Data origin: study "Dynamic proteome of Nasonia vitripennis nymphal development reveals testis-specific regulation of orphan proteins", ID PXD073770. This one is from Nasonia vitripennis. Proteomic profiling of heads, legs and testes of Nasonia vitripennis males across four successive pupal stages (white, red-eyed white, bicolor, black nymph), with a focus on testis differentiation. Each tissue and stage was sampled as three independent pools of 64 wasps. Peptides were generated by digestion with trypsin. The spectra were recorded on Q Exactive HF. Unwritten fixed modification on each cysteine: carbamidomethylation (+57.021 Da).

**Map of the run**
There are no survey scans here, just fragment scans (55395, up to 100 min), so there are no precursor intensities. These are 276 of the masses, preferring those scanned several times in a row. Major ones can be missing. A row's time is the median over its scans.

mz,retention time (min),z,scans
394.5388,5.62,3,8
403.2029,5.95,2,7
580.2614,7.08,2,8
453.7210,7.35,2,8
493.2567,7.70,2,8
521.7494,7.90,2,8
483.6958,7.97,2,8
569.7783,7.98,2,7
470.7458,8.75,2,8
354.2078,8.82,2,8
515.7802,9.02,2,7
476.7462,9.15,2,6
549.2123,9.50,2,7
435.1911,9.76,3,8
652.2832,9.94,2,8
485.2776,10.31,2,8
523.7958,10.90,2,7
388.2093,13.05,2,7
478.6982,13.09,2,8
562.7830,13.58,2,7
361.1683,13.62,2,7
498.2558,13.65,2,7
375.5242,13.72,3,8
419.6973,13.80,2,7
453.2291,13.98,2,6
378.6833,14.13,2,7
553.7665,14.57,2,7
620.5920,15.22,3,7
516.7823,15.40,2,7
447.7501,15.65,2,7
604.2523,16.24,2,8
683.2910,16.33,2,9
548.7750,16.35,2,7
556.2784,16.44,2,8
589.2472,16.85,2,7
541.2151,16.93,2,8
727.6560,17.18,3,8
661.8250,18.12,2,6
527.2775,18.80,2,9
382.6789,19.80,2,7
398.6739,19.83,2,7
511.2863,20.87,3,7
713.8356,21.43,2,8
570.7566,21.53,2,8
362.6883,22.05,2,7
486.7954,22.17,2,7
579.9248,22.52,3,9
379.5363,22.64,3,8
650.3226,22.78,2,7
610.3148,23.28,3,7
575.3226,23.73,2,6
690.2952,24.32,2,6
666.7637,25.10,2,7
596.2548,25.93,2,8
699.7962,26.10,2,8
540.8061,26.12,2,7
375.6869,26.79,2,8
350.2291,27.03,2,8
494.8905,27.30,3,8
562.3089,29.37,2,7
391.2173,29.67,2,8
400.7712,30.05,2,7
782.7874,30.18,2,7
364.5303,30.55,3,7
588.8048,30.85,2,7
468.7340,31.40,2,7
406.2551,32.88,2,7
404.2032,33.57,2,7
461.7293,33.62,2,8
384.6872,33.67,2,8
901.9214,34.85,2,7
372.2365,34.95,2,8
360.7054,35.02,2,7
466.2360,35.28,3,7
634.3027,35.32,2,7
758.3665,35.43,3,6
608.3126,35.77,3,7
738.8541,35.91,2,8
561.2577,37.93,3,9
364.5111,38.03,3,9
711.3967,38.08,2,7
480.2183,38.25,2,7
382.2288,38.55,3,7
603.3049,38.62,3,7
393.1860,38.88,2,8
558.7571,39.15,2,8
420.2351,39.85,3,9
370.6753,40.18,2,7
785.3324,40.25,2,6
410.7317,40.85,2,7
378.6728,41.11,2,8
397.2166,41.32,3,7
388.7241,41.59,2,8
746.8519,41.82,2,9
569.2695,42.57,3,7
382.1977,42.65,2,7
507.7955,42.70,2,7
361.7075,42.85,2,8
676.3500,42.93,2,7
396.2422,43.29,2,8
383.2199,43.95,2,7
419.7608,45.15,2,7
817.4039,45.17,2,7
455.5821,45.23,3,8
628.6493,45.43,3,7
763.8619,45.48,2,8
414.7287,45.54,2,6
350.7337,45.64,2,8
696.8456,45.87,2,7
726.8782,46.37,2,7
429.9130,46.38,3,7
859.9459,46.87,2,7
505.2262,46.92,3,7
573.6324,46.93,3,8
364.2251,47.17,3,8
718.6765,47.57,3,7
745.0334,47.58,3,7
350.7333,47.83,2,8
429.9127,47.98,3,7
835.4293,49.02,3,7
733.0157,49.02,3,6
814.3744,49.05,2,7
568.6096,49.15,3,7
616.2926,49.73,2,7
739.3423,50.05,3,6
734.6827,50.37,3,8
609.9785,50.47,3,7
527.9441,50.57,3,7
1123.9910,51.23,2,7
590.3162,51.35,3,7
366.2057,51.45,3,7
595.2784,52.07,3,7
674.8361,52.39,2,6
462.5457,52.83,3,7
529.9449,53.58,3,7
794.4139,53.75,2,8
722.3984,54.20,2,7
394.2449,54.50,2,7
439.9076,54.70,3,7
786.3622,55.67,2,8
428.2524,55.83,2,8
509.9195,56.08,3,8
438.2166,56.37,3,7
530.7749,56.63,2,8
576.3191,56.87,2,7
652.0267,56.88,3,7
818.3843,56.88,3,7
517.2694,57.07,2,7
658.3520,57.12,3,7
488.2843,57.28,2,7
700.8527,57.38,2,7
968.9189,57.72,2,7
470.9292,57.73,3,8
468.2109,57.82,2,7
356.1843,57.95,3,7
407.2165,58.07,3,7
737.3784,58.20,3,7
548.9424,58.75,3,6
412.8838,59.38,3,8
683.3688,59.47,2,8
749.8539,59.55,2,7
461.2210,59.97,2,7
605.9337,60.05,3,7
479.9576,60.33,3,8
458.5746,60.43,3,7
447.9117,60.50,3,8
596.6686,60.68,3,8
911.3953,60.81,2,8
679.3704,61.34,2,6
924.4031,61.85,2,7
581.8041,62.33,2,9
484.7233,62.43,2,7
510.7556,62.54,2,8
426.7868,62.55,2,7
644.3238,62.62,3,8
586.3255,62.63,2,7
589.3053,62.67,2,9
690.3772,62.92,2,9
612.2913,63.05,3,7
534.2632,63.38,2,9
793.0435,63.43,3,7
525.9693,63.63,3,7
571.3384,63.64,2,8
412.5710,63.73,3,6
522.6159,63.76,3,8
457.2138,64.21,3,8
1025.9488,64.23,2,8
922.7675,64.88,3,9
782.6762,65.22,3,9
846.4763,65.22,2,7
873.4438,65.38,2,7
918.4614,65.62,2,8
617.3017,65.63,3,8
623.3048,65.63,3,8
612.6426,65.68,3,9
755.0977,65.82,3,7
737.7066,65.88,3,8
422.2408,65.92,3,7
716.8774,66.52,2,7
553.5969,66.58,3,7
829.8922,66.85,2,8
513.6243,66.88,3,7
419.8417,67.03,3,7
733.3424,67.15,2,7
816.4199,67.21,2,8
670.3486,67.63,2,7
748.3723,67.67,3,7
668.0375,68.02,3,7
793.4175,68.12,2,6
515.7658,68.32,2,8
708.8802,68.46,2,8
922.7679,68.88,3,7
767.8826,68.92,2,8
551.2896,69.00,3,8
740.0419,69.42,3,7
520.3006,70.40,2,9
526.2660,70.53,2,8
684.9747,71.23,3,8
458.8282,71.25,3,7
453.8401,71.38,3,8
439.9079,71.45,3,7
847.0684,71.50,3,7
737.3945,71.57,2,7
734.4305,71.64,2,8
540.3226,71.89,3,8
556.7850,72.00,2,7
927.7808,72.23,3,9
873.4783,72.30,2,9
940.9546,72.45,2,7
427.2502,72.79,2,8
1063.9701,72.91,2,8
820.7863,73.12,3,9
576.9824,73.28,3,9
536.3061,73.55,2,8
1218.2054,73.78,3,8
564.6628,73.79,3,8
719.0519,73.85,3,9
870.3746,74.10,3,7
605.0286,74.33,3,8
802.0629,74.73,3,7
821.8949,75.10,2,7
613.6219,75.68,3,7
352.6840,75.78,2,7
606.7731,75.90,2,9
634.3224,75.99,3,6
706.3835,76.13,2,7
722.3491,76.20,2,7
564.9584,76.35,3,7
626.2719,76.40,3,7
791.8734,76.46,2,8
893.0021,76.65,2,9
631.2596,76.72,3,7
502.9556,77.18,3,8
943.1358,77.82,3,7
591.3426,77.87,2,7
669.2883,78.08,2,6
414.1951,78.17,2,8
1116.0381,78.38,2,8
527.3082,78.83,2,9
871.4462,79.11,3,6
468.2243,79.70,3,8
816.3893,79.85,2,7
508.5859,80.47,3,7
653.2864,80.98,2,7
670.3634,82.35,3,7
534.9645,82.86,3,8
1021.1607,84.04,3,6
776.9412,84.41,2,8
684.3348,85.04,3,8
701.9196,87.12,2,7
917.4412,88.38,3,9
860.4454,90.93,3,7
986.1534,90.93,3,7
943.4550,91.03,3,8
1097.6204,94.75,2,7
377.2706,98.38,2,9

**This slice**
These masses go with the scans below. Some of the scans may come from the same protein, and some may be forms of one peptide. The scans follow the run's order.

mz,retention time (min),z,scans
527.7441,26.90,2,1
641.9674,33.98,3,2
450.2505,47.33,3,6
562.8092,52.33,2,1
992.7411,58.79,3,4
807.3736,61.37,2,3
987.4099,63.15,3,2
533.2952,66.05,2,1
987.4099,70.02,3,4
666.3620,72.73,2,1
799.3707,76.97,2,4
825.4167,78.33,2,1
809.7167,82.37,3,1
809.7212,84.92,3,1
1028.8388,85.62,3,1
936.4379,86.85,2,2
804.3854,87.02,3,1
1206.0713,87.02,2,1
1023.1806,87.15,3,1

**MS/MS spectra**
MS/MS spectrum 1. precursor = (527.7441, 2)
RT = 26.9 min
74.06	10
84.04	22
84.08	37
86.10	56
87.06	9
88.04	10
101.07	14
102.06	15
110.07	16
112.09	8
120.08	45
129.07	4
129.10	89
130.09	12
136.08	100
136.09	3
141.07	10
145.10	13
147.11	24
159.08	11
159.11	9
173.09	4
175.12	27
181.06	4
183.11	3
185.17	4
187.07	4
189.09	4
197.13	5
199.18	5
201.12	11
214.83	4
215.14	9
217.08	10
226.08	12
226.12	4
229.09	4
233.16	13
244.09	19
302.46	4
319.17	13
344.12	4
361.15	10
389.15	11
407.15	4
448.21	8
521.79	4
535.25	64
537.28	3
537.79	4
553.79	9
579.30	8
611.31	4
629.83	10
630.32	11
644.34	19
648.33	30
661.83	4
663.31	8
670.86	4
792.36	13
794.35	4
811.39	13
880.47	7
Candidate: ENYLSEGSR (secure)
From: E1 ubiquitin-activating enzyme (A0A7M7T829)
Interpreted peaks: 175.12 = y1, 319.17 = y3, 448.21 = y4, 535.25 = y5, 648.33 = y6, 811.39 = y7, 244.09 = b2, 407.15 = b3, 630.32 = y6-H2O, 226.08 = b2-H2O, 389.15 = b3-H2O, 102.06 = a1, 159.08 = int(EG-CO), 183.11 = int(LS-H2O), 187.07 = int(EG), 189.09 = int(SE-CO), 201.12 = int(LS), 217.08 = int(SE), 84.04 = imm(E-H2O), 86.10 = imm(L/I), 87.06 = imm(N), 112.09 = imm(R-NH3), 136.08 = imm(Y)

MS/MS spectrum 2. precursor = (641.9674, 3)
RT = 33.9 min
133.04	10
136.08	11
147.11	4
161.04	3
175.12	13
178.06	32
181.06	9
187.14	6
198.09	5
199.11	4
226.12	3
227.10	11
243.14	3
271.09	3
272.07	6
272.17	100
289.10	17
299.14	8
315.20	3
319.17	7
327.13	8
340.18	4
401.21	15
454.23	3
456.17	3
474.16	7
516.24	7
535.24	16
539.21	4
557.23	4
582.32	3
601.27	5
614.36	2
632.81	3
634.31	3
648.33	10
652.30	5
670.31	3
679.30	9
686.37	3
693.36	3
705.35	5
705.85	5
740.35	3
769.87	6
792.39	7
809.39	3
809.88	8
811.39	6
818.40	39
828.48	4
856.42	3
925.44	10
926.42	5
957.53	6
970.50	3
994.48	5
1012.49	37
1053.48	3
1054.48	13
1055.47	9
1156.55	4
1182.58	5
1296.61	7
Relative to scan 1, the neutral mass is about 869.41 Da heavier. Shared peaks include scan 1's y1, y3, y5, y6 and y7.
Candidate: CQPEINKENYLSEGSR (secure)
From: E1 ubiquitin-activating enzyme (A0A7M7T829)
Interpreted peaks: 175.12 = y1, 319.17 = y3, 535.24 = y5, 648.33 = y6, 811.39 = y7, 925.44 = y8, 1054.48 = y9, 1182.58 = y10, 1296.61 = y11, 705.35 = y12 2+, 769.87 = y13 2+, 818.40 = y14 2+, 289.10 = b2, 809.39 = y14-H2O 2+, 809.88 = y14-NH3 2+, 271.09 = b2-H2O, 272.07 = b2-NH3, 133.04 = a1, 340.18 = int(PEI), 454.23 = int(PEIN), 582.32 = int(PEINK), 136.08 = imm(Y), 705.85 = y12 2+ 13C

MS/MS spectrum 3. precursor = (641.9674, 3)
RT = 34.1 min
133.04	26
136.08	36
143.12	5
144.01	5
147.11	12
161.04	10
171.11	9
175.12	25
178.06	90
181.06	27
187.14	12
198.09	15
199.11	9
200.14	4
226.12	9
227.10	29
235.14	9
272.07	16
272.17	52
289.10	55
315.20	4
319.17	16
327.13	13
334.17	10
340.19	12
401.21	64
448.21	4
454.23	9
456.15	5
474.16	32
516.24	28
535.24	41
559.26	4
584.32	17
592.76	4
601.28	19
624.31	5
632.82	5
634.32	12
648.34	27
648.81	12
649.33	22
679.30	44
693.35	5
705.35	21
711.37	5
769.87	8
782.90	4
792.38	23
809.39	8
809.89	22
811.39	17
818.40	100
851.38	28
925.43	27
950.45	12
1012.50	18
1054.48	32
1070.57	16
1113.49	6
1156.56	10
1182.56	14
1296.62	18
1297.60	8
The same precursor as scan 2 and at about the same time. Shared peaks include that scan's y7, y8, y9, y10, y11, y12 2+, y13 2+ and y14 2+.
Candidate: CQPEINKENYLSEGSR (secure)
From: E1 ubiquitin-activating enzyme (A0A7M7T829)
Interpreted peaks: 175.12 = y1, 319.17 = y3, 448.21 = y4, 535.24 = y5, 648.34 = y6, 811.39 = y7, 925.43 = y8, 1054.48 = y9, 1182.56 = y10, 1296.62 = y11, 648.81 = y11 2+, 705.35 = y12 2+, 769.87 = y13 2+, 818.40 = y14 2+, 289.10 = b2, 1113.49 = b9, 809.39 = y14-H2O 2+, 809.89 = y14-NH3 2+, 272.07 = b2-NH3, 133.04 = a1, 199.11 = int(PE-CO), 226.12 = int(QP), 227.10 = int(PE), 340.19 = int(PEI), 454.23 = int(PEIN), 711.37 = int(PEINKE), 136.08 = imm(Y)

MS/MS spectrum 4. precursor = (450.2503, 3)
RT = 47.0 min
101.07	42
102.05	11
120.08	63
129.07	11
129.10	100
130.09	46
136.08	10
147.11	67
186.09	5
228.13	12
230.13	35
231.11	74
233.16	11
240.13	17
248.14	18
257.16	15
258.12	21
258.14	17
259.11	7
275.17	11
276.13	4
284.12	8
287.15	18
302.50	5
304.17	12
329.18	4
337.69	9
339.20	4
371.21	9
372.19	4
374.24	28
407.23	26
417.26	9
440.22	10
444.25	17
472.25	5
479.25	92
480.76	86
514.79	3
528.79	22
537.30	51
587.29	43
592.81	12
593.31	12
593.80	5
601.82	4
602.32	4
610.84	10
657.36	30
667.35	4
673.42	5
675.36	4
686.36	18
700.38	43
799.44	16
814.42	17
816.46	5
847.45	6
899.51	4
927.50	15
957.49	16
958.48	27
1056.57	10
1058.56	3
Candidate: QFLFRPADVQK (secure)
From: E1 ubiquitin-activating enzyme (A0A7M7T829)
Interpreted peaks: 147.11 = y1, 275.17 = y2, 374.24 = y3, 657.36 = y6, 329.18 = y6 2+, 407.23 = y7 2+, 480.76 = y8 2+, 537.30 = y9 2+, 610.84 = y10 2+, 276.13 = b2, 601.82 = b10 2+, 129.10 = y1-H2O, 130.09 = y1-NH3, 257.16 = y2-H2O, 258.14 = y2-NH3, 472.25 = y8-NH3 2+, 258.12 = b2-H2O, 259.11 = b2-NH3, 371.21 = b3-H2O, 372.19 = b3-NH3, 675.36 = b5-NH3, 337.69 = b5-H2O 2+, 957.49 = b8-H2O, 958.48 = b8-NH3, 479.25 = b8-H2O 2+, 1056.57 = b9-H2O, 528.79 = b9-H2O 2+, 592.81 = b10-H2O 2+, 593.31 = b10-NH3 2+, 101.07 = a1, 248.14 = a2, 444.25 = precursor-H2O 3+, 228.13 = int(VQ), 284.12 = int(PAD), 304.17 = int(FR), 417.26 = int(LFR), 440.22 = int(RPAD), 120.08 = imm(F), 602.32 = b10 2+ 13C

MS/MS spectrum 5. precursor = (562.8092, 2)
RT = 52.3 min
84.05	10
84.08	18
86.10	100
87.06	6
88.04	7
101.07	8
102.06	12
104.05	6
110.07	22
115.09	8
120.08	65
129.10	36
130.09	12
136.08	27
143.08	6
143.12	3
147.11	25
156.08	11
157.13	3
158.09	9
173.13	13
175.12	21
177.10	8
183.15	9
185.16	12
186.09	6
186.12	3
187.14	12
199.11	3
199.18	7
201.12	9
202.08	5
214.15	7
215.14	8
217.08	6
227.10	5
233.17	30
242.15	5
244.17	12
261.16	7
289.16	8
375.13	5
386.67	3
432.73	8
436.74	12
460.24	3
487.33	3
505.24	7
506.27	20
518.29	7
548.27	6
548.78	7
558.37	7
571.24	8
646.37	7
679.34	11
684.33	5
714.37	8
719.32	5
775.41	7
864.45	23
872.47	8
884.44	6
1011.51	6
Candidate: IFGKDFLER (probable)
From: E1 ubiquitin-activating enzyme (A0A7M7T829)
Interpreted peaks: 175.12 = y1, 679.34 = y5, 864.45 = y7, 432.73 = y7 2+, 1011.51 = y8, 506.27 = y8 2+, 261.16 = b2, 158.09 = y1-NH3, 233.17 = a2, 84.05 = imm(E-H2O), 84.08 = imm(K-NH3), 86.10 = imm(L/I), 88.04 = imm(D), 102.06 = imm(E), 120.08 = imm(F)

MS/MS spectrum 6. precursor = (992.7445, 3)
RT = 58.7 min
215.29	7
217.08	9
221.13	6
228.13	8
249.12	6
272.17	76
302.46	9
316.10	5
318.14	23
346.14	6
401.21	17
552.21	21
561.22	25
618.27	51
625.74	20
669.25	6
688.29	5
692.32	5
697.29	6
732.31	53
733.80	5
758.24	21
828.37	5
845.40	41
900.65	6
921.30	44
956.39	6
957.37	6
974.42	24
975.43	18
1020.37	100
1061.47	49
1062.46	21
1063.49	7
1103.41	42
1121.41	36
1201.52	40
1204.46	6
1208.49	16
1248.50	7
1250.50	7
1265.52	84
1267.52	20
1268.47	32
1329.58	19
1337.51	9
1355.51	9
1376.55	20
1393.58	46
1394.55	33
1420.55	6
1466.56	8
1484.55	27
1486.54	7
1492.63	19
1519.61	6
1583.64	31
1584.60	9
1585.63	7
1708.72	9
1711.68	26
Candidate: HGM[Oxidation]EDGDYVTFSEVQGM[Oxidation]SELNGCEPR (secure)
From: E1 ubiquitin-activating enzyme (A0A7M7T829)
Interpreted peaks: 272.17 = y2, 401.21 = y3, 618.27 = y5, 732.31 = y6, 845.40 = y7, 974.42 = y8, 1061.47 = y9, 1208.49 = y10, 1265.52 = y11, 1393.58 = y12, 697.29 = y12 2+, 1492.63 = y13, 1708.72 = y15, 758.24 = b7, 921.30 = b8, 1020.37 = b9, 1121.41 = b10, 561.22 = b10 2+, 1268.47 = b11, 1355.51 = b12, 1484.55 = b13, 1583.64 = b14, 1711.68 = b15, 828.37 = y7-NH3, 1201.52 = y11-CH4SO, 1248.50 = y11-NH3, 1329.58 = y12-CH4SO, 1376.55 = y12-NH3, 688.29 = y12-H2O 2+, 1103.41 = b10-H2O, 552.21 = b10-H2O 2+, 625.74 = b11-H2O 2+, 1337.51 = b12-H2O, 669.25 = b12-H2O 2+, 1420.55 = b13-CH4SO, 1466.56 = b13-H2O, 217.08 = int(SE), 221.13 = int(TF-CO), 228.13 = int(VQ), 249.12 = int(TF)

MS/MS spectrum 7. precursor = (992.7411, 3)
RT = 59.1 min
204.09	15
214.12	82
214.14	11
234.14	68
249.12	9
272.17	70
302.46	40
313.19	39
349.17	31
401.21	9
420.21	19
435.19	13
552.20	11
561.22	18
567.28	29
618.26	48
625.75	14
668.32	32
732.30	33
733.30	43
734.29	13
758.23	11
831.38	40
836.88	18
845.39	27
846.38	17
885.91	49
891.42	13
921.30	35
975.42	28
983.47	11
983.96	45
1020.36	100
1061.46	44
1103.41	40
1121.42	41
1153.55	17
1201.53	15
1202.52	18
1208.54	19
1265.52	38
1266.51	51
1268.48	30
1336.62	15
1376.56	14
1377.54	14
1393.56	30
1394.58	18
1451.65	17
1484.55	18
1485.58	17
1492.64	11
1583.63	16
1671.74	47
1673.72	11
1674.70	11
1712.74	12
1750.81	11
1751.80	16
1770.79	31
The same precursor as scan 6 and at about the same time. Shared peaks include that scan's y2, y3, y5, y6, y7, y9, y11 and y13.
Candidate: HGM[Oxidation]EDGDYVTFSEVQGM[Oxidation]SELNGCEPR (secure)
From: E1 ubiquitin-activating enzyme (A0A7M7T829)
Interpreted peaks: 272.17 = y2, 401.21 = y3, 618.26 = y5, 732.30 = y6, 845.39 = y7, 1061.46 = y9, 1265.52 = y11, 1492.64 = y13, 758.23 = b7, 921.30 = b8, 1020.36 = b9, 1121.42 = b10, 1268.48 = b11, 1484.55 = b13, 1583.63 = b14, 1376.56 = y12-NH3, 1103.41 = b10-H2O, 552.20 = b10-H2O 2+, 435.19 = int(GDYV)
Likely co-fragmented peptide: NVVGYDKDYVYTFADSK (2+, m/z 992.47): 214.12 = b2, 234.14 = y2, 313.19 = b3, 349.17 = y3, 420.21 = y4, 668.32 = y6, 831.38 = y7, 891.42 = b8, 1153.55 = b10, 1208.54 = y10, 1336.62 = y11, 1451.65 = y12, 1671.74 = y14

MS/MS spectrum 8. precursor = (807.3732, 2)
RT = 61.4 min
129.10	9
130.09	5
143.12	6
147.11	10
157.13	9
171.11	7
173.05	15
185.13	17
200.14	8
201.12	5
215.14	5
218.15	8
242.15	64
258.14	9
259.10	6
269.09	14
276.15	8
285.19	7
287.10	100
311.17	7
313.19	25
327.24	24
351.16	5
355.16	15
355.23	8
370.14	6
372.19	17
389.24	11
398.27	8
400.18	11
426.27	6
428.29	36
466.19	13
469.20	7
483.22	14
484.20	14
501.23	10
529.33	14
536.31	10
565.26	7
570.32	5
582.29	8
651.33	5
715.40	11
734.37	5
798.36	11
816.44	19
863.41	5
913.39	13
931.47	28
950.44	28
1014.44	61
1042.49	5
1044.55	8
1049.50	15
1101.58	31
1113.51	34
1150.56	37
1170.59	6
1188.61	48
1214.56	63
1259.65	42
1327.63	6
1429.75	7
Candidate: DGNITVTDM[Oxidation]DFIEK (secure)
From: E1 ubiquitin-activating enzyme (A0A7M7T829)
Interpreted peaks: 147.11 = y1, 276.15 = y2, 389.24 = y3, 536.31 = y4, 651.33 = y5, 798.36 = y6, 913.39 = y7, 1014.44 = y8, 1113.51 = y9, 1214.56 = y10, 1327.63 = y11, 173.05 = b2, 287.10 = b3, 400.18 = b4, 501.23 = b5, 129.10 = y1-H2O, 130.09 = y1-NH3, 258.14 = y2-H2O, 734.37 = y6-CH4SO, 950.44 = y8-CH4SO, 1150.56 = y10-CH4SO, 269.09 = b3-H2O, 483.22 = b5-H2O, 484.20 = b5-NH3, 582.29 = b6-H2O, 259.10 = a3, 372.19 = a4, 201.12 = int(TV), 215.14 = int(IT)

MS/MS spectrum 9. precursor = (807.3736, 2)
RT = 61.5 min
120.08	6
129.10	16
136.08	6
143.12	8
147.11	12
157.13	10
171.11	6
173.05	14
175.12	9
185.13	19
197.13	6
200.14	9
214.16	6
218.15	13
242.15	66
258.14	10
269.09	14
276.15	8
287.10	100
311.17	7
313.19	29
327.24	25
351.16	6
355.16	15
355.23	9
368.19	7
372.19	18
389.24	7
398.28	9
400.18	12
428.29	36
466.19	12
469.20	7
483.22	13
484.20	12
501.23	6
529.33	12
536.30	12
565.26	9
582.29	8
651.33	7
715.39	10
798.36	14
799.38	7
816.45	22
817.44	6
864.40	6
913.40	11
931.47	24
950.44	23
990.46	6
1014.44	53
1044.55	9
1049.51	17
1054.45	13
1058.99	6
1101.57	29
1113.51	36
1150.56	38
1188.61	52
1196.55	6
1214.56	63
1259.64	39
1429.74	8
Same precursor as scan 8 and at about the same time. Shared peaks include scan 8's y3, y4, y5, y6, y7, y8, y9 and y10.
Candidate: DGNITVTDM[Oxidation]DFIEK (secure)
From: E1 ubiquitin-activating enzyme (A0A7M7T829)
Interpreted peaks: 147.11 = y1, 276.15 = y2, 389.24 = y3, 536.30 = y4, 651.33 = y5, 798.36 = y6, 913.40 = y7, 1014.44 = y8, 1113.51 = y9, 1214.56 = y10, 173.05 = b2, 287.10 = b3, 400.18 = b4, 501.23 = b5, 129.10 = y1-H2O, 258.14 = y2-H2O, 950.44 = y8-CH4SO, 1049.51 = y9-CH4SO, 1150.56 = y10-CH4SO, 1196.55 = y10-H2O, 269.09 = b3-H2O, 483.22 = b5-H2O, 484.20 = b5-NH3, 582.29 = b6-H2O, 372.19 = a4, 120.08 = imm(F)

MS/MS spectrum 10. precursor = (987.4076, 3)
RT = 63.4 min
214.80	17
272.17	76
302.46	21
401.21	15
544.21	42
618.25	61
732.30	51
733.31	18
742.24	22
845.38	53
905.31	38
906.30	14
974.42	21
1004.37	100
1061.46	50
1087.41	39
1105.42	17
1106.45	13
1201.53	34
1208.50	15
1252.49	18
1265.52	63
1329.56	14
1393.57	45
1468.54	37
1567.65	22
Relative to scan 7, the neutral mass is about 16.00 Da lighter. Shared peaks include that scan's y2, y3, y5, y6, y7, y9 and y11. Shifted by that mass: that scan's b7 to 742.24, b8 to 905.31, b9 to 1004.37, b10 to 1105.42, b11 to 1252.49.
Candidate: HGMEDGDYVTFSEVQGM[Oxidation]SELNGCEPR (secure)
From: E1 ubiquitin-activating enzyme (A0A7M7T829)
Interpreted peaks: 272.17 = y2, 401.21 = y3, 618.25 = y5, 732.30 = y6, 845.38 = y7, 974.42 = y8, 1061.46 = y9, 1208.50 = y10, 1265.52 = y11, 1393.57 = y12, 742.24 = b7, 905.31 = b8, 1004.37 = b9, 1105.42 = b10, 1252.49 = b11, 1468.54 = b13, 1567.65 = b14, 1087.41 = b10-H2O, 544.21 = b10-H2O 2+, 1106.45 = b20-NH3 2+

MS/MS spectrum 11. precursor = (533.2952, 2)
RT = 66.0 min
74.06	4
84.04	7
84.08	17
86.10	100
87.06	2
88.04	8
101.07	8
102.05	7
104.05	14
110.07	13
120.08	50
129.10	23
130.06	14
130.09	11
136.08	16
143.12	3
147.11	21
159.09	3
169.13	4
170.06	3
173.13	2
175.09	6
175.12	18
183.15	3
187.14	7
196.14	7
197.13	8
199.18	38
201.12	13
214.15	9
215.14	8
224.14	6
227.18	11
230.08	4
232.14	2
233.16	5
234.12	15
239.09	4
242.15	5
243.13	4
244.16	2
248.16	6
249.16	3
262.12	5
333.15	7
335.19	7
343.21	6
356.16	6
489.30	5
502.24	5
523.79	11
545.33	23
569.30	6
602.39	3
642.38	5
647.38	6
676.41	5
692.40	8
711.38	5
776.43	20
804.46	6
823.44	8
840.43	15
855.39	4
Candidate: QLMFPLSTK with an M+1 precursor (probable)
From: Epoxide hydrolase (100119048, A0A7M7G3T1)
Interpreted peaks: 147.11 = y1, 248.16 = y2, 335.19 = y3, 545.33 = y5, 692.40 = y6, 823.44 = y7, 242.15 = b2, 129.10 = y1-H2O, 130.09 = y1-NH3, 224.14 = b2-H2O, 356.16 = b3-NH3, 502.24 = b4-H2O, 101.07 = a1, 214.15 = a2, 523.79 = precursor-H2O 2+, 173.13 = int(LS-CO), 201.12 = int(LS), 74.06 = imm(T), 84.04 = imm(Q-NH3), 84.08 = imm(K-NH3), 86.10 = imm(L/I), 104.05 = imm(M), 120.08 = imm(F)
Likely co-fragmented peptide: NFAMLGIATK (2+, m/z 533.29): 262.12 = b2, 333.15 = b3, 489.30 = y5, 602.39 = y6, 804.46 = y8

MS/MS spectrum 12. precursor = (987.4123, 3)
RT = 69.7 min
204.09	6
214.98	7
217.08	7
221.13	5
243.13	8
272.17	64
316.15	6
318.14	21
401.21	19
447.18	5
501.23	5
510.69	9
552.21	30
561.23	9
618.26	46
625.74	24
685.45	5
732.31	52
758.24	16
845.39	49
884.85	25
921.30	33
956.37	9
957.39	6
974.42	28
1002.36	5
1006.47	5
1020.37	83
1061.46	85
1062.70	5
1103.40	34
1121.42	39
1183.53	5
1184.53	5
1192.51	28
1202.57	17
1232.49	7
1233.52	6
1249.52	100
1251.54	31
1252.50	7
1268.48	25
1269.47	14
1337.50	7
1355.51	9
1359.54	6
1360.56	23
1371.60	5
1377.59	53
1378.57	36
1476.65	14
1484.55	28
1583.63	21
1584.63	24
The same precursor as scan 10, but 6 min later. A modification may sit on another residue here, which would move the fragments between the two sites. Shared peaks include that scan's y2, y3, y5, y6, y7, y8 and y9.
Candidate: HGM[Oxidation]EDGDYVTFSEVQGMSELNGCEPR (secure)
From: E1 ubiquitin-activating enzyme (A0A7M7T829)
Interpreted peaks: 272.17 = y2, 401.21 = y3, 618.26 = y5, 732.31 = y6, 845.39 = y7, 974.42 = y8, 1061.46 = y9, 1192.51 = y10, 1249.52 = y11, 1377.59 = y12, 1476.65 = y13, 758.24 = b7, 921.30 = b8, 1020.37 = b9, 510.69 = b9 2+, 1121.42 = b10, 1268.48 = b11, 1355.51 = b12, 1484.55 = b13, 1583.63 = b14, 884.85 = b16 2+, 1232.49 = y11-NH3, 1360.56 = y12-NH3, 956.37 = b9-CH4SO, 1002.36 = b9-H2O, 1103.40 = b10-H2O, 552.21 = b10-H2O 2+, 625.74 = b11-H2O 2+, 1337.50 = b12-H2O, 217.08 = int(SE), 243.13 = int(EL), 316.15 = int(SEV), 1584.63 = b14 13C

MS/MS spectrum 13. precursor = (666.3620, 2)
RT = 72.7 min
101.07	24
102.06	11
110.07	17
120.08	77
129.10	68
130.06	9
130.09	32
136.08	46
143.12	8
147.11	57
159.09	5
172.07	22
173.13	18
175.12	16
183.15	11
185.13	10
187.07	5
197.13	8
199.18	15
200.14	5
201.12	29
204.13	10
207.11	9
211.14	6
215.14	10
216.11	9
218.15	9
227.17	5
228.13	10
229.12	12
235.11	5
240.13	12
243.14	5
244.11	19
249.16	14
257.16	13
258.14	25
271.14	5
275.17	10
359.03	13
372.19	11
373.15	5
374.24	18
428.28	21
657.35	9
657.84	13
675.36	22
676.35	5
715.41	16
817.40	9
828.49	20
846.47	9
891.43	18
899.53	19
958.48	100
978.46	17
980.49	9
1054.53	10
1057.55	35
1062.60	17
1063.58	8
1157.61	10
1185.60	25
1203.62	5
Compared with scan 4, the neutral mass is about 17.02 Da lighter. The peaks in common include scan 4's y1, y2, y3 and y6.
Candidate: [Gln->pyro-Glu]-QFLFRPADVQK (secure)
From: E1 ubiquitin-activating enzyme (A0A7M7T829)
Interpreted peaks: 147.11 = y1, 275.17 = y2, 374.24 = y3, 657.35 = y6, 372.19 = b3, 675.36 = b5, 958.48 = b8, 1057.55 = b9, 1185.60 = b10, 129.10 = y1-H2O, 130.09 = y1-NH3, 257.16 = y2-H2O, 258.14 = y2-NH3, 1157.61 = a10, 657.84 = precursor-NH3 2+, 101.07 = imm(Q), 120.08 = imm(F)

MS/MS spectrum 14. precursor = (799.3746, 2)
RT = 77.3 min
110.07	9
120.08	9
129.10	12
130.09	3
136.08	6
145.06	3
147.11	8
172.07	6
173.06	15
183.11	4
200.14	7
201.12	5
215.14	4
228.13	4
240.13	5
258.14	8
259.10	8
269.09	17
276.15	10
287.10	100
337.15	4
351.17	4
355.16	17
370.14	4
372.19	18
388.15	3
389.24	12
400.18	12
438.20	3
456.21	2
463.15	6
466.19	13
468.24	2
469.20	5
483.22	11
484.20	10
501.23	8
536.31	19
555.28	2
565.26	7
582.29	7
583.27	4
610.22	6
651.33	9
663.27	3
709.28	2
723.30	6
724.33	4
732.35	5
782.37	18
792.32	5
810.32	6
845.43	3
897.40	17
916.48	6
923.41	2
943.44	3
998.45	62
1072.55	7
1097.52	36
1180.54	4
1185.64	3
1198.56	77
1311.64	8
Against scan 8, the neutral mass is about 16.00 Da lighter. Recurring here: that scan's b3, b4, b5, y1, y2, y3, y4 and y5. Shifted by that mass: that scan's y6 to 782.37, y7 to 897.40, y8 to 998.45, y9 to 1097.52, y10 to 1198.56.
Candidate: DGNITVTDMDFIEK (secure)
From: E1 ubiquitin-activating enzyme (A0A7M7T829)
Interpreted peaks: 147.11 = y1, 276.15 = y2, 389.24 = y3, 536.31 = y4, 651.33 = y5, 782.37 = y6, 897.40 = y7, 998.45 = y8, 1097.52 = y9, 1198.56 = y10, 1311.64 = y11, 173.06 = b2, 287.10 = b3, 400.18 = b4, 501.23 = b5, 129.10 = y1-H2O, 130.09 = y1-NH3, 258.14 = y2-H2O, 1180.54 = y10-H2O, 269.09 = b3-H2O, 483.22 = b5-H2O, 484.20 = b5-NH3, 583.27 = b6-NH3, 145.06 = a2, 259.10 = a3, 372.19 = a4, 172.07 = int(GN), 183.11 = int(TV-H2O), 200.14 = int(NI-CO), 201.12 = int(TV), 215.14 = int(IT), 228.13 = int(NI), 463.15 = int(TDMD), 120.08 = imm(F)

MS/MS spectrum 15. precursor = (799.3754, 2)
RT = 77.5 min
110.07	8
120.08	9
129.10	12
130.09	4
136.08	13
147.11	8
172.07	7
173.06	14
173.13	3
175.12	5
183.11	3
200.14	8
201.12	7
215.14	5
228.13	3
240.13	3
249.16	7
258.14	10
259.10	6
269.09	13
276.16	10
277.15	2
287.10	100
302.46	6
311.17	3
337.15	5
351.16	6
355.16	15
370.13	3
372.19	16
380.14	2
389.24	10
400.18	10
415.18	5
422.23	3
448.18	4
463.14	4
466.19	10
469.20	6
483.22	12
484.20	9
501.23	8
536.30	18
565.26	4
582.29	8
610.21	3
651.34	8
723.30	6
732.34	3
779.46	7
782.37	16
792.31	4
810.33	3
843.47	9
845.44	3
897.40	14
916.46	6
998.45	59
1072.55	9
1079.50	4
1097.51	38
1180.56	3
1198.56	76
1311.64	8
Same precursor as scan 14 and at about the same time. Recurring here: that scan's y4, y5, y6, y7, y8, y9, y10 and y11.
Candidate: DGNITVTDMDFIEK (secure)
From: E1 ubiquitin-activating enzyme (A0A7M7T829)
Interpreted peaks: 147.11 = y1, 276.16 = y2, 389.24 = y3, 536.30 = y4, 651.34 = y5, 782.37 = y6, 897.40 = y7, 998.45 = y8, 1097.51 = y9, 1198.56 = y10, 1311.64 = y11, 173.06 = b2, 287.10 = b3, 400.18 = b4, 501.23 = b5, 129.10 = y1-H2O, 130.09 = y1-NH3, 258.14 = y2-H2O, 1079.50 = y9-H2O, 1180.56 = y10-H2O, 269.09 = b3-H2O, 483.22 = b5-H2O, 484.20 = b5-NH3, 582.29 = b6-H2O, 259.10 = a3, 372.19 = a4, 172.07 = int(GN), 173.13 = int(TV-CO), 183.11 = int(TV-H2O), 200.14 = int(NI-CO), 201.12 = int(TV), 215.14 = int(IT), 228.13 = int(NI), 120.08 = imm(F)

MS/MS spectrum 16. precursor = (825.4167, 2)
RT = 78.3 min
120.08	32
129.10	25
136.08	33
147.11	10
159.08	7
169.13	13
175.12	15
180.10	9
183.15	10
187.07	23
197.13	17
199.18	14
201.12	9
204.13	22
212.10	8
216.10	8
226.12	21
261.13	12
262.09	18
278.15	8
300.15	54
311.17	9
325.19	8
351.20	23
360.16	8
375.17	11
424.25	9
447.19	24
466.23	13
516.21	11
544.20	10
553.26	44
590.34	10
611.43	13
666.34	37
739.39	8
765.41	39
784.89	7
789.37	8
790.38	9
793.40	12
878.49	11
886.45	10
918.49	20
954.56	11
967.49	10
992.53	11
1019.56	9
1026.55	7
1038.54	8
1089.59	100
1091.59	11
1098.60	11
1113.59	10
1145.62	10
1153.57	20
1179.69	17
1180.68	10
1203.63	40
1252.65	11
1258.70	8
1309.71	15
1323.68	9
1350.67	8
Candidate: DALM[Oxidation]NPNIVISDFGK (secure)
From: E1 ubiquitin-activating enzyme (A0A7M7T829)
Interpreted peaks: 147.11 = y1, 204.13 = y2, 351.20 = y3, 466.23 = y4, 553.26 = y5, 666.34 = y6, 765.41 = y7, 878.49 = y8, 992.53 = y9, 1089.59 = y10, 1203.63 = y11, 1350.67 = y12, 187.07 = b2, 300.15 = b3, 447.19 = b4, 129.10 = y1-H2O, 544.20 = b5-NH3, 159.08 = a2, 201.12 = int(IS), 212.10 = int(NP), 261.13 = int(LM[Oxidation]), 262.09 = int(M[Oxidation]N), 325.19 = int(PNI), 375.17 = int(LM[Oxidation]N), 424.25 = int(PNIV), 120.08 = imm(F)

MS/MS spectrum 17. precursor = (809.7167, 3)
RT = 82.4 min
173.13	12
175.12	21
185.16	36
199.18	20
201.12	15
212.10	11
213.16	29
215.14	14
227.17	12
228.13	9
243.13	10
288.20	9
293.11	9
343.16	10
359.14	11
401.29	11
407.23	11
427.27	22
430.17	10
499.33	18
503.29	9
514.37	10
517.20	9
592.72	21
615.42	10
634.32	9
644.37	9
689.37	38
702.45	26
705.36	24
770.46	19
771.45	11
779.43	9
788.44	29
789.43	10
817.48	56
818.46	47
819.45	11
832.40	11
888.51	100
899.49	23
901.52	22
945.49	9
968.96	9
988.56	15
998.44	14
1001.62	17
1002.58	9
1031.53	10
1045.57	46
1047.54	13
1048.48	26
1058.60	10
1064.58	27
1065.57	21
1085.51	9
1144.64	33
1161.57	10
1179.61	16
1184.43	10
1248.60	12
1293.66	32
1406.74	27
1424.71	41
Candidate: TSCGDFSPM[Oxidation]NAVVGGIIAQEVMK (probable)
From: E1 ubiquitin-activating enzyme (A0A7M7T829)
Interpreted peaks: 634.32 = y5, 705.36 = y6, 1045.57 = y10, 1144.64 = y11, 1184.43 = b11

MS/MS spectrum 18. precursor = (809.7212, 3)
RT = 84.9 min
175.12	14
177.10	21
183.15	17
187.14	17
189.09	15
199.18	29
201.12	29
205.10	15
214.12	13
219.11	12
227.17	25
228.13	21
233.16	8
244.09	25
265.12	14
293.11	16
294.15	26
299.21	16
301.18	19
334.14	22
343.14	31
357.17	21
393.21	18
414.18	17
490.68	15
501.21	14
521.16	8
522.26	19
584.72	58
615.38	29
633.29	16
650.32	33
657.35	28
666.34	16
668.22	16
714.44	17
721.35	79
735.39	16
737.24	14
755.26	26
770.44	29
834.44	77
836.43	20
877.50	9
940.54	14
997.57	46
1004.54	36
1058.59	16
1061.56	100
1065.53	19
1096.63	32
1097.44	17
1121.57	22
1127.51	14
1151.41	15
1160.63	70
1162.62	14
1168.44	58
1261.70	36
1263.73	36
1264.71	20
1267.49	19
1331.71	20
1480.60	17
Candidate: TSCGDFSPMNAVVGGIIAQEVM[Oxidation]K (probable)
From: E1 ubiquitin-activating enzyme (A0A7M7T829)
Interpreted peaks: 294.15 = y2, 393.21 = y3, 522.26 = y4, 650.32 = y5, 721.35 = y6, 834.44 = y7, 1004.54 = y9, 1061.56 = y10, 1160.63 = y11, 189.09 = b2, 521.16 = b5, 668.22 = b6, 755.26 = b7, 1168.44 = b11, 1267.49 = b12, 1480.60 = b15, 633.29 = y5-NH3, 770.44 = y7-CH4SO, 940.54 = y9-CH4SO, 997.57 = y10-CH4SO, 1096.63 = y11-CH4SO, 657.35 = y13-NH3 2+, 737.24 = b7-H2O, 1151.41 = b11-NH3, 199.18 = int(II-CO), 214.12 = int(VGG), 227.17 = int(II), 228.13 = int(GGI), 343.14 = int(PMN), 357.17 = int(QEV), 414.18 = int(PMNA)

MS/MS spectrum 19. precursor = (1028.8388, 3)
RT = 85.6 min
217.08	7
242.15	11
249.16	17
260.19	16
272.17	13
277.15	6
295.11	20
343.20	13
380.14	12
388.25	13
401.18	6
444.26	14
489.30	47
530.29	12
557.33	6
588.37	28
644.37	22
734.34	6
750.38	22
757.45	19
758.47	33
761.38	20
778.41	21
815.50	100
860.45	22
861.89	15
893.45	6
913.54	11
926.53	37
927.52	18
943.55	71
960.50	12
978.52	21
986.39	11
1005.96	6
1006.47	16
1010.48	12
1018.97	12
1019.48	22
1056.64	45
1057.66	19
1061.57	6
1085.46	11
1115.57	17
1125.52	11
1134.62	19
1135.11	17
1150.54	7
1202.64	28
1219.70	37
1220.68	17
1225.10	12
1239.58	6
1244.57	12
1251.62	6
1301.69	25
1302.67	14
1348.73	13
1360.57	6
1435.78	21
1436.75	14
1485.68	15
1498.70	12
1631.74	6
Candidate: VLGPYTFSIGDTSM[Oxidation]YSEYIQGGIVTQIK with an M+1 precursor (probable)
From: E1 ubiquitin-activating enzyme (A0A7M7T829)
Interpreted peaks: 260.19 = y2, 388.25 = y3, 489.30 = y4, 588.37 = y5, 758.47 = y7, 815.50 = y8, 943.55 = y9, 1056.64 = y10, 1219.70 = y11, 1348.73 = y12, 1435.78 = y13, 530.29 = b5, 778.41 = b7, 978.52 = b9, 1251.62 = b12, 1485.68 = b14, 926.53 = y9-NH3, 960.50 = b9-H2O, 217.08 = int(DT), 242.15 = int(IQ), 249.16 = int(YI-CO), 277.15 = int(YI), 380.14 = int(YSE)

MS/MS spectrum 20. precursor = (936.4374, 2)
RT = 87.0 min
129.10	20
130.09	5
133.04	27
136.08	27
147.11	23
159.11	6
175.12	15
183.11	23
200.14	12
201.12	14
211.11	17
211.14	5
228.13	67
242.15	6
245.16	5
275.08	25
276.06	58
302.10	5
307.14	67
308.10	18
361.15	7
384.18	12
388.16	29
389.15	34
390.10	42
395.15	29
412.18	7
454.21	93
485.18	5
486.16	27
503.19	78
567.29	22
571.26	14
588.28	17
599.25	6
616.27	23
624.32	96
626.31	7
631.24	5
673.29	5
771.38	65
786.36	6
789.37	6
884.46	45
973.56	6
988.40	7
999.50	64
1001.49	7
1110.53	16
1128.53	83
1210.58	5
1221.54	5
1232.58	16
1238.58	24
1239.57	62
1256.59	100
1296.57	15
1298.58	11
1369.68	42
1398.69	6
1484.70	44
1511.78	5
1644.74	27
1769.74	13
Candidate: LNCDIQEDLFGLFCK (secure)
From: E1 ubiquitin-activating enzyme (A0A7M7T829)
Interpreted peaks: 147.11 = y1, 307.14 = y2, 454.21 = y3, 567.29 = y4, 624.32 = y5, 771.38 = y6, 884.46 = y7, 999.50 = y8, 1128.53 = y9, 1256.59 = y10, 1369.68 = y11, 1484.70 = y12, 1644.74 = y13, 228.13 = b2, 388.16 = b3, 503.19 = b4, 616.27 = b5, 988.40 = b8, 129.10 = y1-H2O, 130.09 = y1-NH3, 1110.53 = y9-H2O, 1238.58 = y10-H2O, 1239.57 = y10-NH3, 211.11 = b2-NH3, 485.18 = b4-H2O, 599.25 = b5-NH3, 200.14 = a2, 588.28 = a5, 242.15 = int(IQ), 275.08 = int(NC), 276.06 = int(CD), 308.10 = int(FC), 389.15 = int(CDI), 390.10 = int(NCD), 133.04 = imm(C(cam))

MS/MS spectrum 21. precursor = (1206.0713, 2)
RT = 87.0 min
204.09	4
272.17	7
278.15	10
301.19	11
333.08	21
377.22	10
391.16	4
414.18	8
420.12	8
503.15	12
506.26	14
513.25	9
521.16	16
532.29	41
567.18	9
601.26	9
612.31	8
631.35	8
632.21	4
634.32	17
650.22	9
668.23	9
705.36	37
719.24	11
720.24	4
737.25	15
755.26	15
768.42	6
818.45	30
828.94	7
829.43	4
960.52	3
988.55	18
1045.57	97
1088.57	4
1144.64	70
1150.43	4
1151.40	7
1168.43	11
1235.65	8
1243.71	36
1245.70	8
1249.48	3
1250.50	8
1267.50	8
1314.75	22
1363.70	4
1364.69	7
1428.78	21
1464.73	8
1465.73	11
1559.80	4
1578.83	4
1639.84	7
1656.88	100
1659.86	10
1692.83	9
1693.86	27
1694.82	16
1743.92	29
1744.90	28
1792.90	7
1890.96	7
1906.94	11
Compared with scan 17, the neutral mass is about 16.00 Da lighter. The peaks in common include scan 17's y5, y6, y10 and y11. Shifted by that mass: scan 17's b11 to 1168.43.
Candidate: TSCGDFSPMNAVVGGIIAQEVMK (secure)
From: E1 ubiquitin-activating enzyme (A0A7M7T829)
Interpreted peaks: 278.15 = y2, 377.22 = y3, 506.26 = y4, 634.32 = y5, 705.36 = y6, 818.45 = y7, 988.55 = y9, 1045.57 = y10, 1144.64 = y11, 1243.71 = y12, 1314.75 = y13, 1428.78 = y14, 1656.88 = y16, 828.94 = y16 2+, 1743.92 = y17, 1890.96 = y18, 521.16 = b5, 668.23 = b6, 755.26 = b7, 1168.43 = b11, 1267.50 = b12, 1639.84 = y16-NH3, 503.15 = b5-H2O, 650.22 = b6-H2O, 737.25 = b7-H2O, 1150.43 = b11-H2O, 1151.40 = b11-NH3, 1249.48 = b12-H2O, 333.08 = int(CGD), 414.18 = int(PMNA), 420.12 = int(SCGD), 513.25 = int(PMNAV), 612.31 = int(PMNAVV)
Likely co-fragmented peptide: FDGALNVDLTEFQTNLVPYPR (2+, m/z 1205.11): 272.17 = y2, 391.16 = b4, 532.29 = y4, 631.35 = y5, 1363.70 = y11

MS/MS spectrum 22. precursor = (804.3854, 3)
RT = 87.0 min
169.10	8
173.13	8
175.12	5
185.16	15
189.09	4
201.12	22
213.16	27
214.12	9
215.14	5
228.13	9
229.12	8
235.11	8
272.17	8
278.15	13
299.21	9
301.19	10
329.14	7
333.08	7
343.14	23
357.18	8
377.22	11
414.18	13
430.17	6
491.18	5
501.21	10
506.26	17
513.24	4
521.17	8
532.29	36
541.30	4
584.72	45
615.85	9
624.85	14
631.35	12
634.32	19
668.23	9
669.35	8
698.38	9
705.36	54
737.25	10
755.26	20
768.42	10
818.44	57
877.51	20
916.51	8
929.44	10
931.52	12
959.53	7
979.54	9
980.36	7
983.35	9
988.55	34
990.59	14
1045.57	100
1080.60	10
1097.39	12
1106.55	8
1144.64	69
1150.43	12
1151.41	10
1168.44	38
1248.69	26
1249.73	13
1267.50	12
Same neutral mass as scan 21, in a different charge state and at about the same time. Shared peaks include that scan's y3, y4, y5, y6, y7, y9, y10 and y11.
Candidate: TSCGDFSPMNAVVGGIIAQEVMK (secure)
From: E1 ubiquitin-activating enzyme (A0A7M7T829)
Interpreted peaks: 278.15 = y2, 377.22 = y3, 506.26 = y4, 634.32 = y5, 705.36 = y6, 818.44 = y7, 931.52 = y8, 988.55 = y9, 1045.57 = y10, 1144.64 = y11, 189.09 = b2, 521.17 = b5, 668.23 = b6, 755.26 = b7, 983.35 = b9, 1097.39 = b10, 1168.44 = b11, 1267.50 = b12, 737.25 = b7-H2O, 1150.43 = b11-H2O, 1151.41 = b11-NH3, 201.12 = int(EV-CO), 214.12 = int(VGG), 228.13 = int(GGI), 229.12 = int(EV), 235.11 = int(FS), 329.14 = int(AQE), 333.08 = int(CGD), 343.14 = int(PMN), 357.18 = int(QEV), 414.18 = int(PMNA), 430.17 = int(SPMN)

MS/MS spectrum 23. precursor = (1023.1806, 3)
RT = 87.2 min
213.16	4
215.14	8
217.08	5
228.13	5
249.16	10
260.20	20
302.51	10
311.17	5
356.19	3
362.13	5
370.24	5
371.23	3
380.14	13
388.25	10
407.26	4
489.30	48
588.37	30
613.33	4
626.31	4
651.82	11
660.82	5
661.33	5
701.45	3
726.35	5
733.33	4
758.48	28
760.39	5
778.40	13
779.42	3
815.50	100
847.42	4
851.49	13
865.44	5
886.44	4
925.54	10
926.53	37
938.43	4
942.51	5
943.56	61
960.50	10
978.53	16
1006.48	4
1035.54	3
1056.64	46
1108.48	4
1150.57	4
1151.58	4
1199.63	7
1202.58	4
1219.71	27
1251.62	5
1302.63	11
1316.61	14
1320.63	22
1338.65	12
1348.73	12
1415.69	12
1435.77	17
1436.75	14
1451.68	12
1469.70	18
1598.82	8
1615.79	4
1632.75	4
Candidate: VLGPYTFSIGDTSMYSEYIQGGIVTQIK (secure)
From: E1 ubiquitin-activating enzyme (A0A7M7T829)
Interpreted peaks: 260.20 = y2, 388.25 = y3, 489.30 = y4, 588.37 = y5, 701.45 = y6, 758.48 = y7, 815.50 = y8, 943.56 = y9, 1056.64 = y10, 1219.71 = y11, 1348.73 = y12, 1435.77 = y13, 1598.82 = y14, 213.16 = b2, 778.40 = b7, 865.44 = b8, 978.53 = b9, 1035.54 = b10, 1150.57 = b11, 1251.62 = b12, 1338.65 = b13, 1469.70 = b14, 1632.75 = b15, 370.24 = y3-H2O, 371.23 = y3-NH3, 925.54 = y9-H2O, 926.53 = y9-NH3, 613.33 = b6-H2O, 760.39 = b7-H2O, 847.42 = b8-H2O, 960.50 = b9-H2O, 1320.63 = b13-H2O, 1451.68 = b14-H2O, 217.08 = int(DT), 228.13 = int(GGI), 356.19 = int(IQGG), 362.13 = int(YSE-H2O), 380.14 = int(YSE)

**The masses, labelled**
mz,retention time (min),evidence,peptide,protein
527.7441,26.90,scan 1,ENYLSEGSR,E1 ubiquitin-activating enzyme (A0A7M7T829)
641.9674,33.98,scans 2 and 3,CQPEINKENYLSEGSR,E1 ubiquitin-activating enzyme (A0A7M7T829)
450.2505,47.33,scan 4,QFLFRPADVQK,E1 ubiquitin-activating enzyme (A0A7M7T829)
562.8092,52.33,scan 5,IFGKDFLER,E1 ubiquitin-activating enzyme (A0A7M7T829)
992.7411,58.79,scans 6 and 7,HGM[Oxidation]EDGDYVTFSEVQGM[Oxidation]SELNGCEPR,E1 ubiquitin-activating enzyme (A0A7M7T829)
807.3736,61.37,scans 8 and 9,DGNITVTDM[Oxidation]DFIEK,E1 ubiquitin-activating enzyme (A0A7M7T829)
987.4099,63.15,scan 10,HGMEDGDYVTFSEVQGM[Oxidation]SELNGCEPR,E1 ubiquitin-activating enzyme (A0A7M7T829)
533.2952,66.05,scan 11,QLMFPLSTK with an M+1 precursor,Epoxide hydrolase (A0A7M7G3T1)
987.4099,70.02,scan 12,HGM[Oxidation]EDGDYVTFSEVQGMSELNGCEPR,E1 ubiquitin-activating enzyme (A0A7M7T829)
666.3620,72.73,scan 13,[Gln->pyro-Glu]-QFLFRPADVQK,E1 ubiquitin-activating enzyme (A0A7M7T829)
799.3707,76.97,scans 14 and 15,DGNITVTDMDFIEK,E1 ubiquitin-activating enzyme (A0A7M7T829)
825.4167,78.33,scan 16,DALM[Oxidation]NPNIVISDFGK,E1 ubiquitin-activating enzyme (A0A7M7T829)
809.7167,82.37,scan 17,TSCGDFSPM[Oxidation]NAVVGGIIAQEVMK,E1 ubiquitin-activating enzyme (A0A7M7T829)
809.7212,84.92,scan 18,TSCGDFSPMNAVVGGIIAQEVM[Oxidation]K,E1 ubiquitin-activating enzyme (A0A7M7T829)
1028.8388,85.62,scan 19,VLGPYTFSIGDTSM[Oxidation]YSEYIQGGIVTQIK with an M+1 precursor,E1 ubiquitin-activating enzyme (A0A7M7T829)
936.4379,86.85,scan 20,LNCDIQEDLFGLFCK,E1 ubiquitin-activating enzyme (A0A7M7T829)
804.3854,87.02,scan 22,TSCGDFSPMNAVVGGIIAQEVMK,E1 ubiquitin-activating enzyme (A0A7M7T829)
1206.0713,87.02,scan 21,TSCGDFSPMNAVVGGIIAQEVMK,E1 ubiquitin-activating enzyme (A0A7M7T829)
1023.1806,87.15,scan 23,VLGPYTFSIGDTSMYSEYIQGGIVTQIK,E1 ubiquitin-activating enzyme (A0A7M7T829)

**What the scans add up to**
- Scans 1, 2, 3, 4, 5, 6, 7, 8, 9, 10, 12, 13, 14, 15, 16, 17, 18, 19, 20, 21, 22 and 23: 10 peptides of E1 ubiquitin-activating enzyme (A0A7M7T829). These scans cover residues 240-265, 269-296, 308-322, 371-408, 432-447, 454-462, 493-506 and 512-522 of its 1050 residues.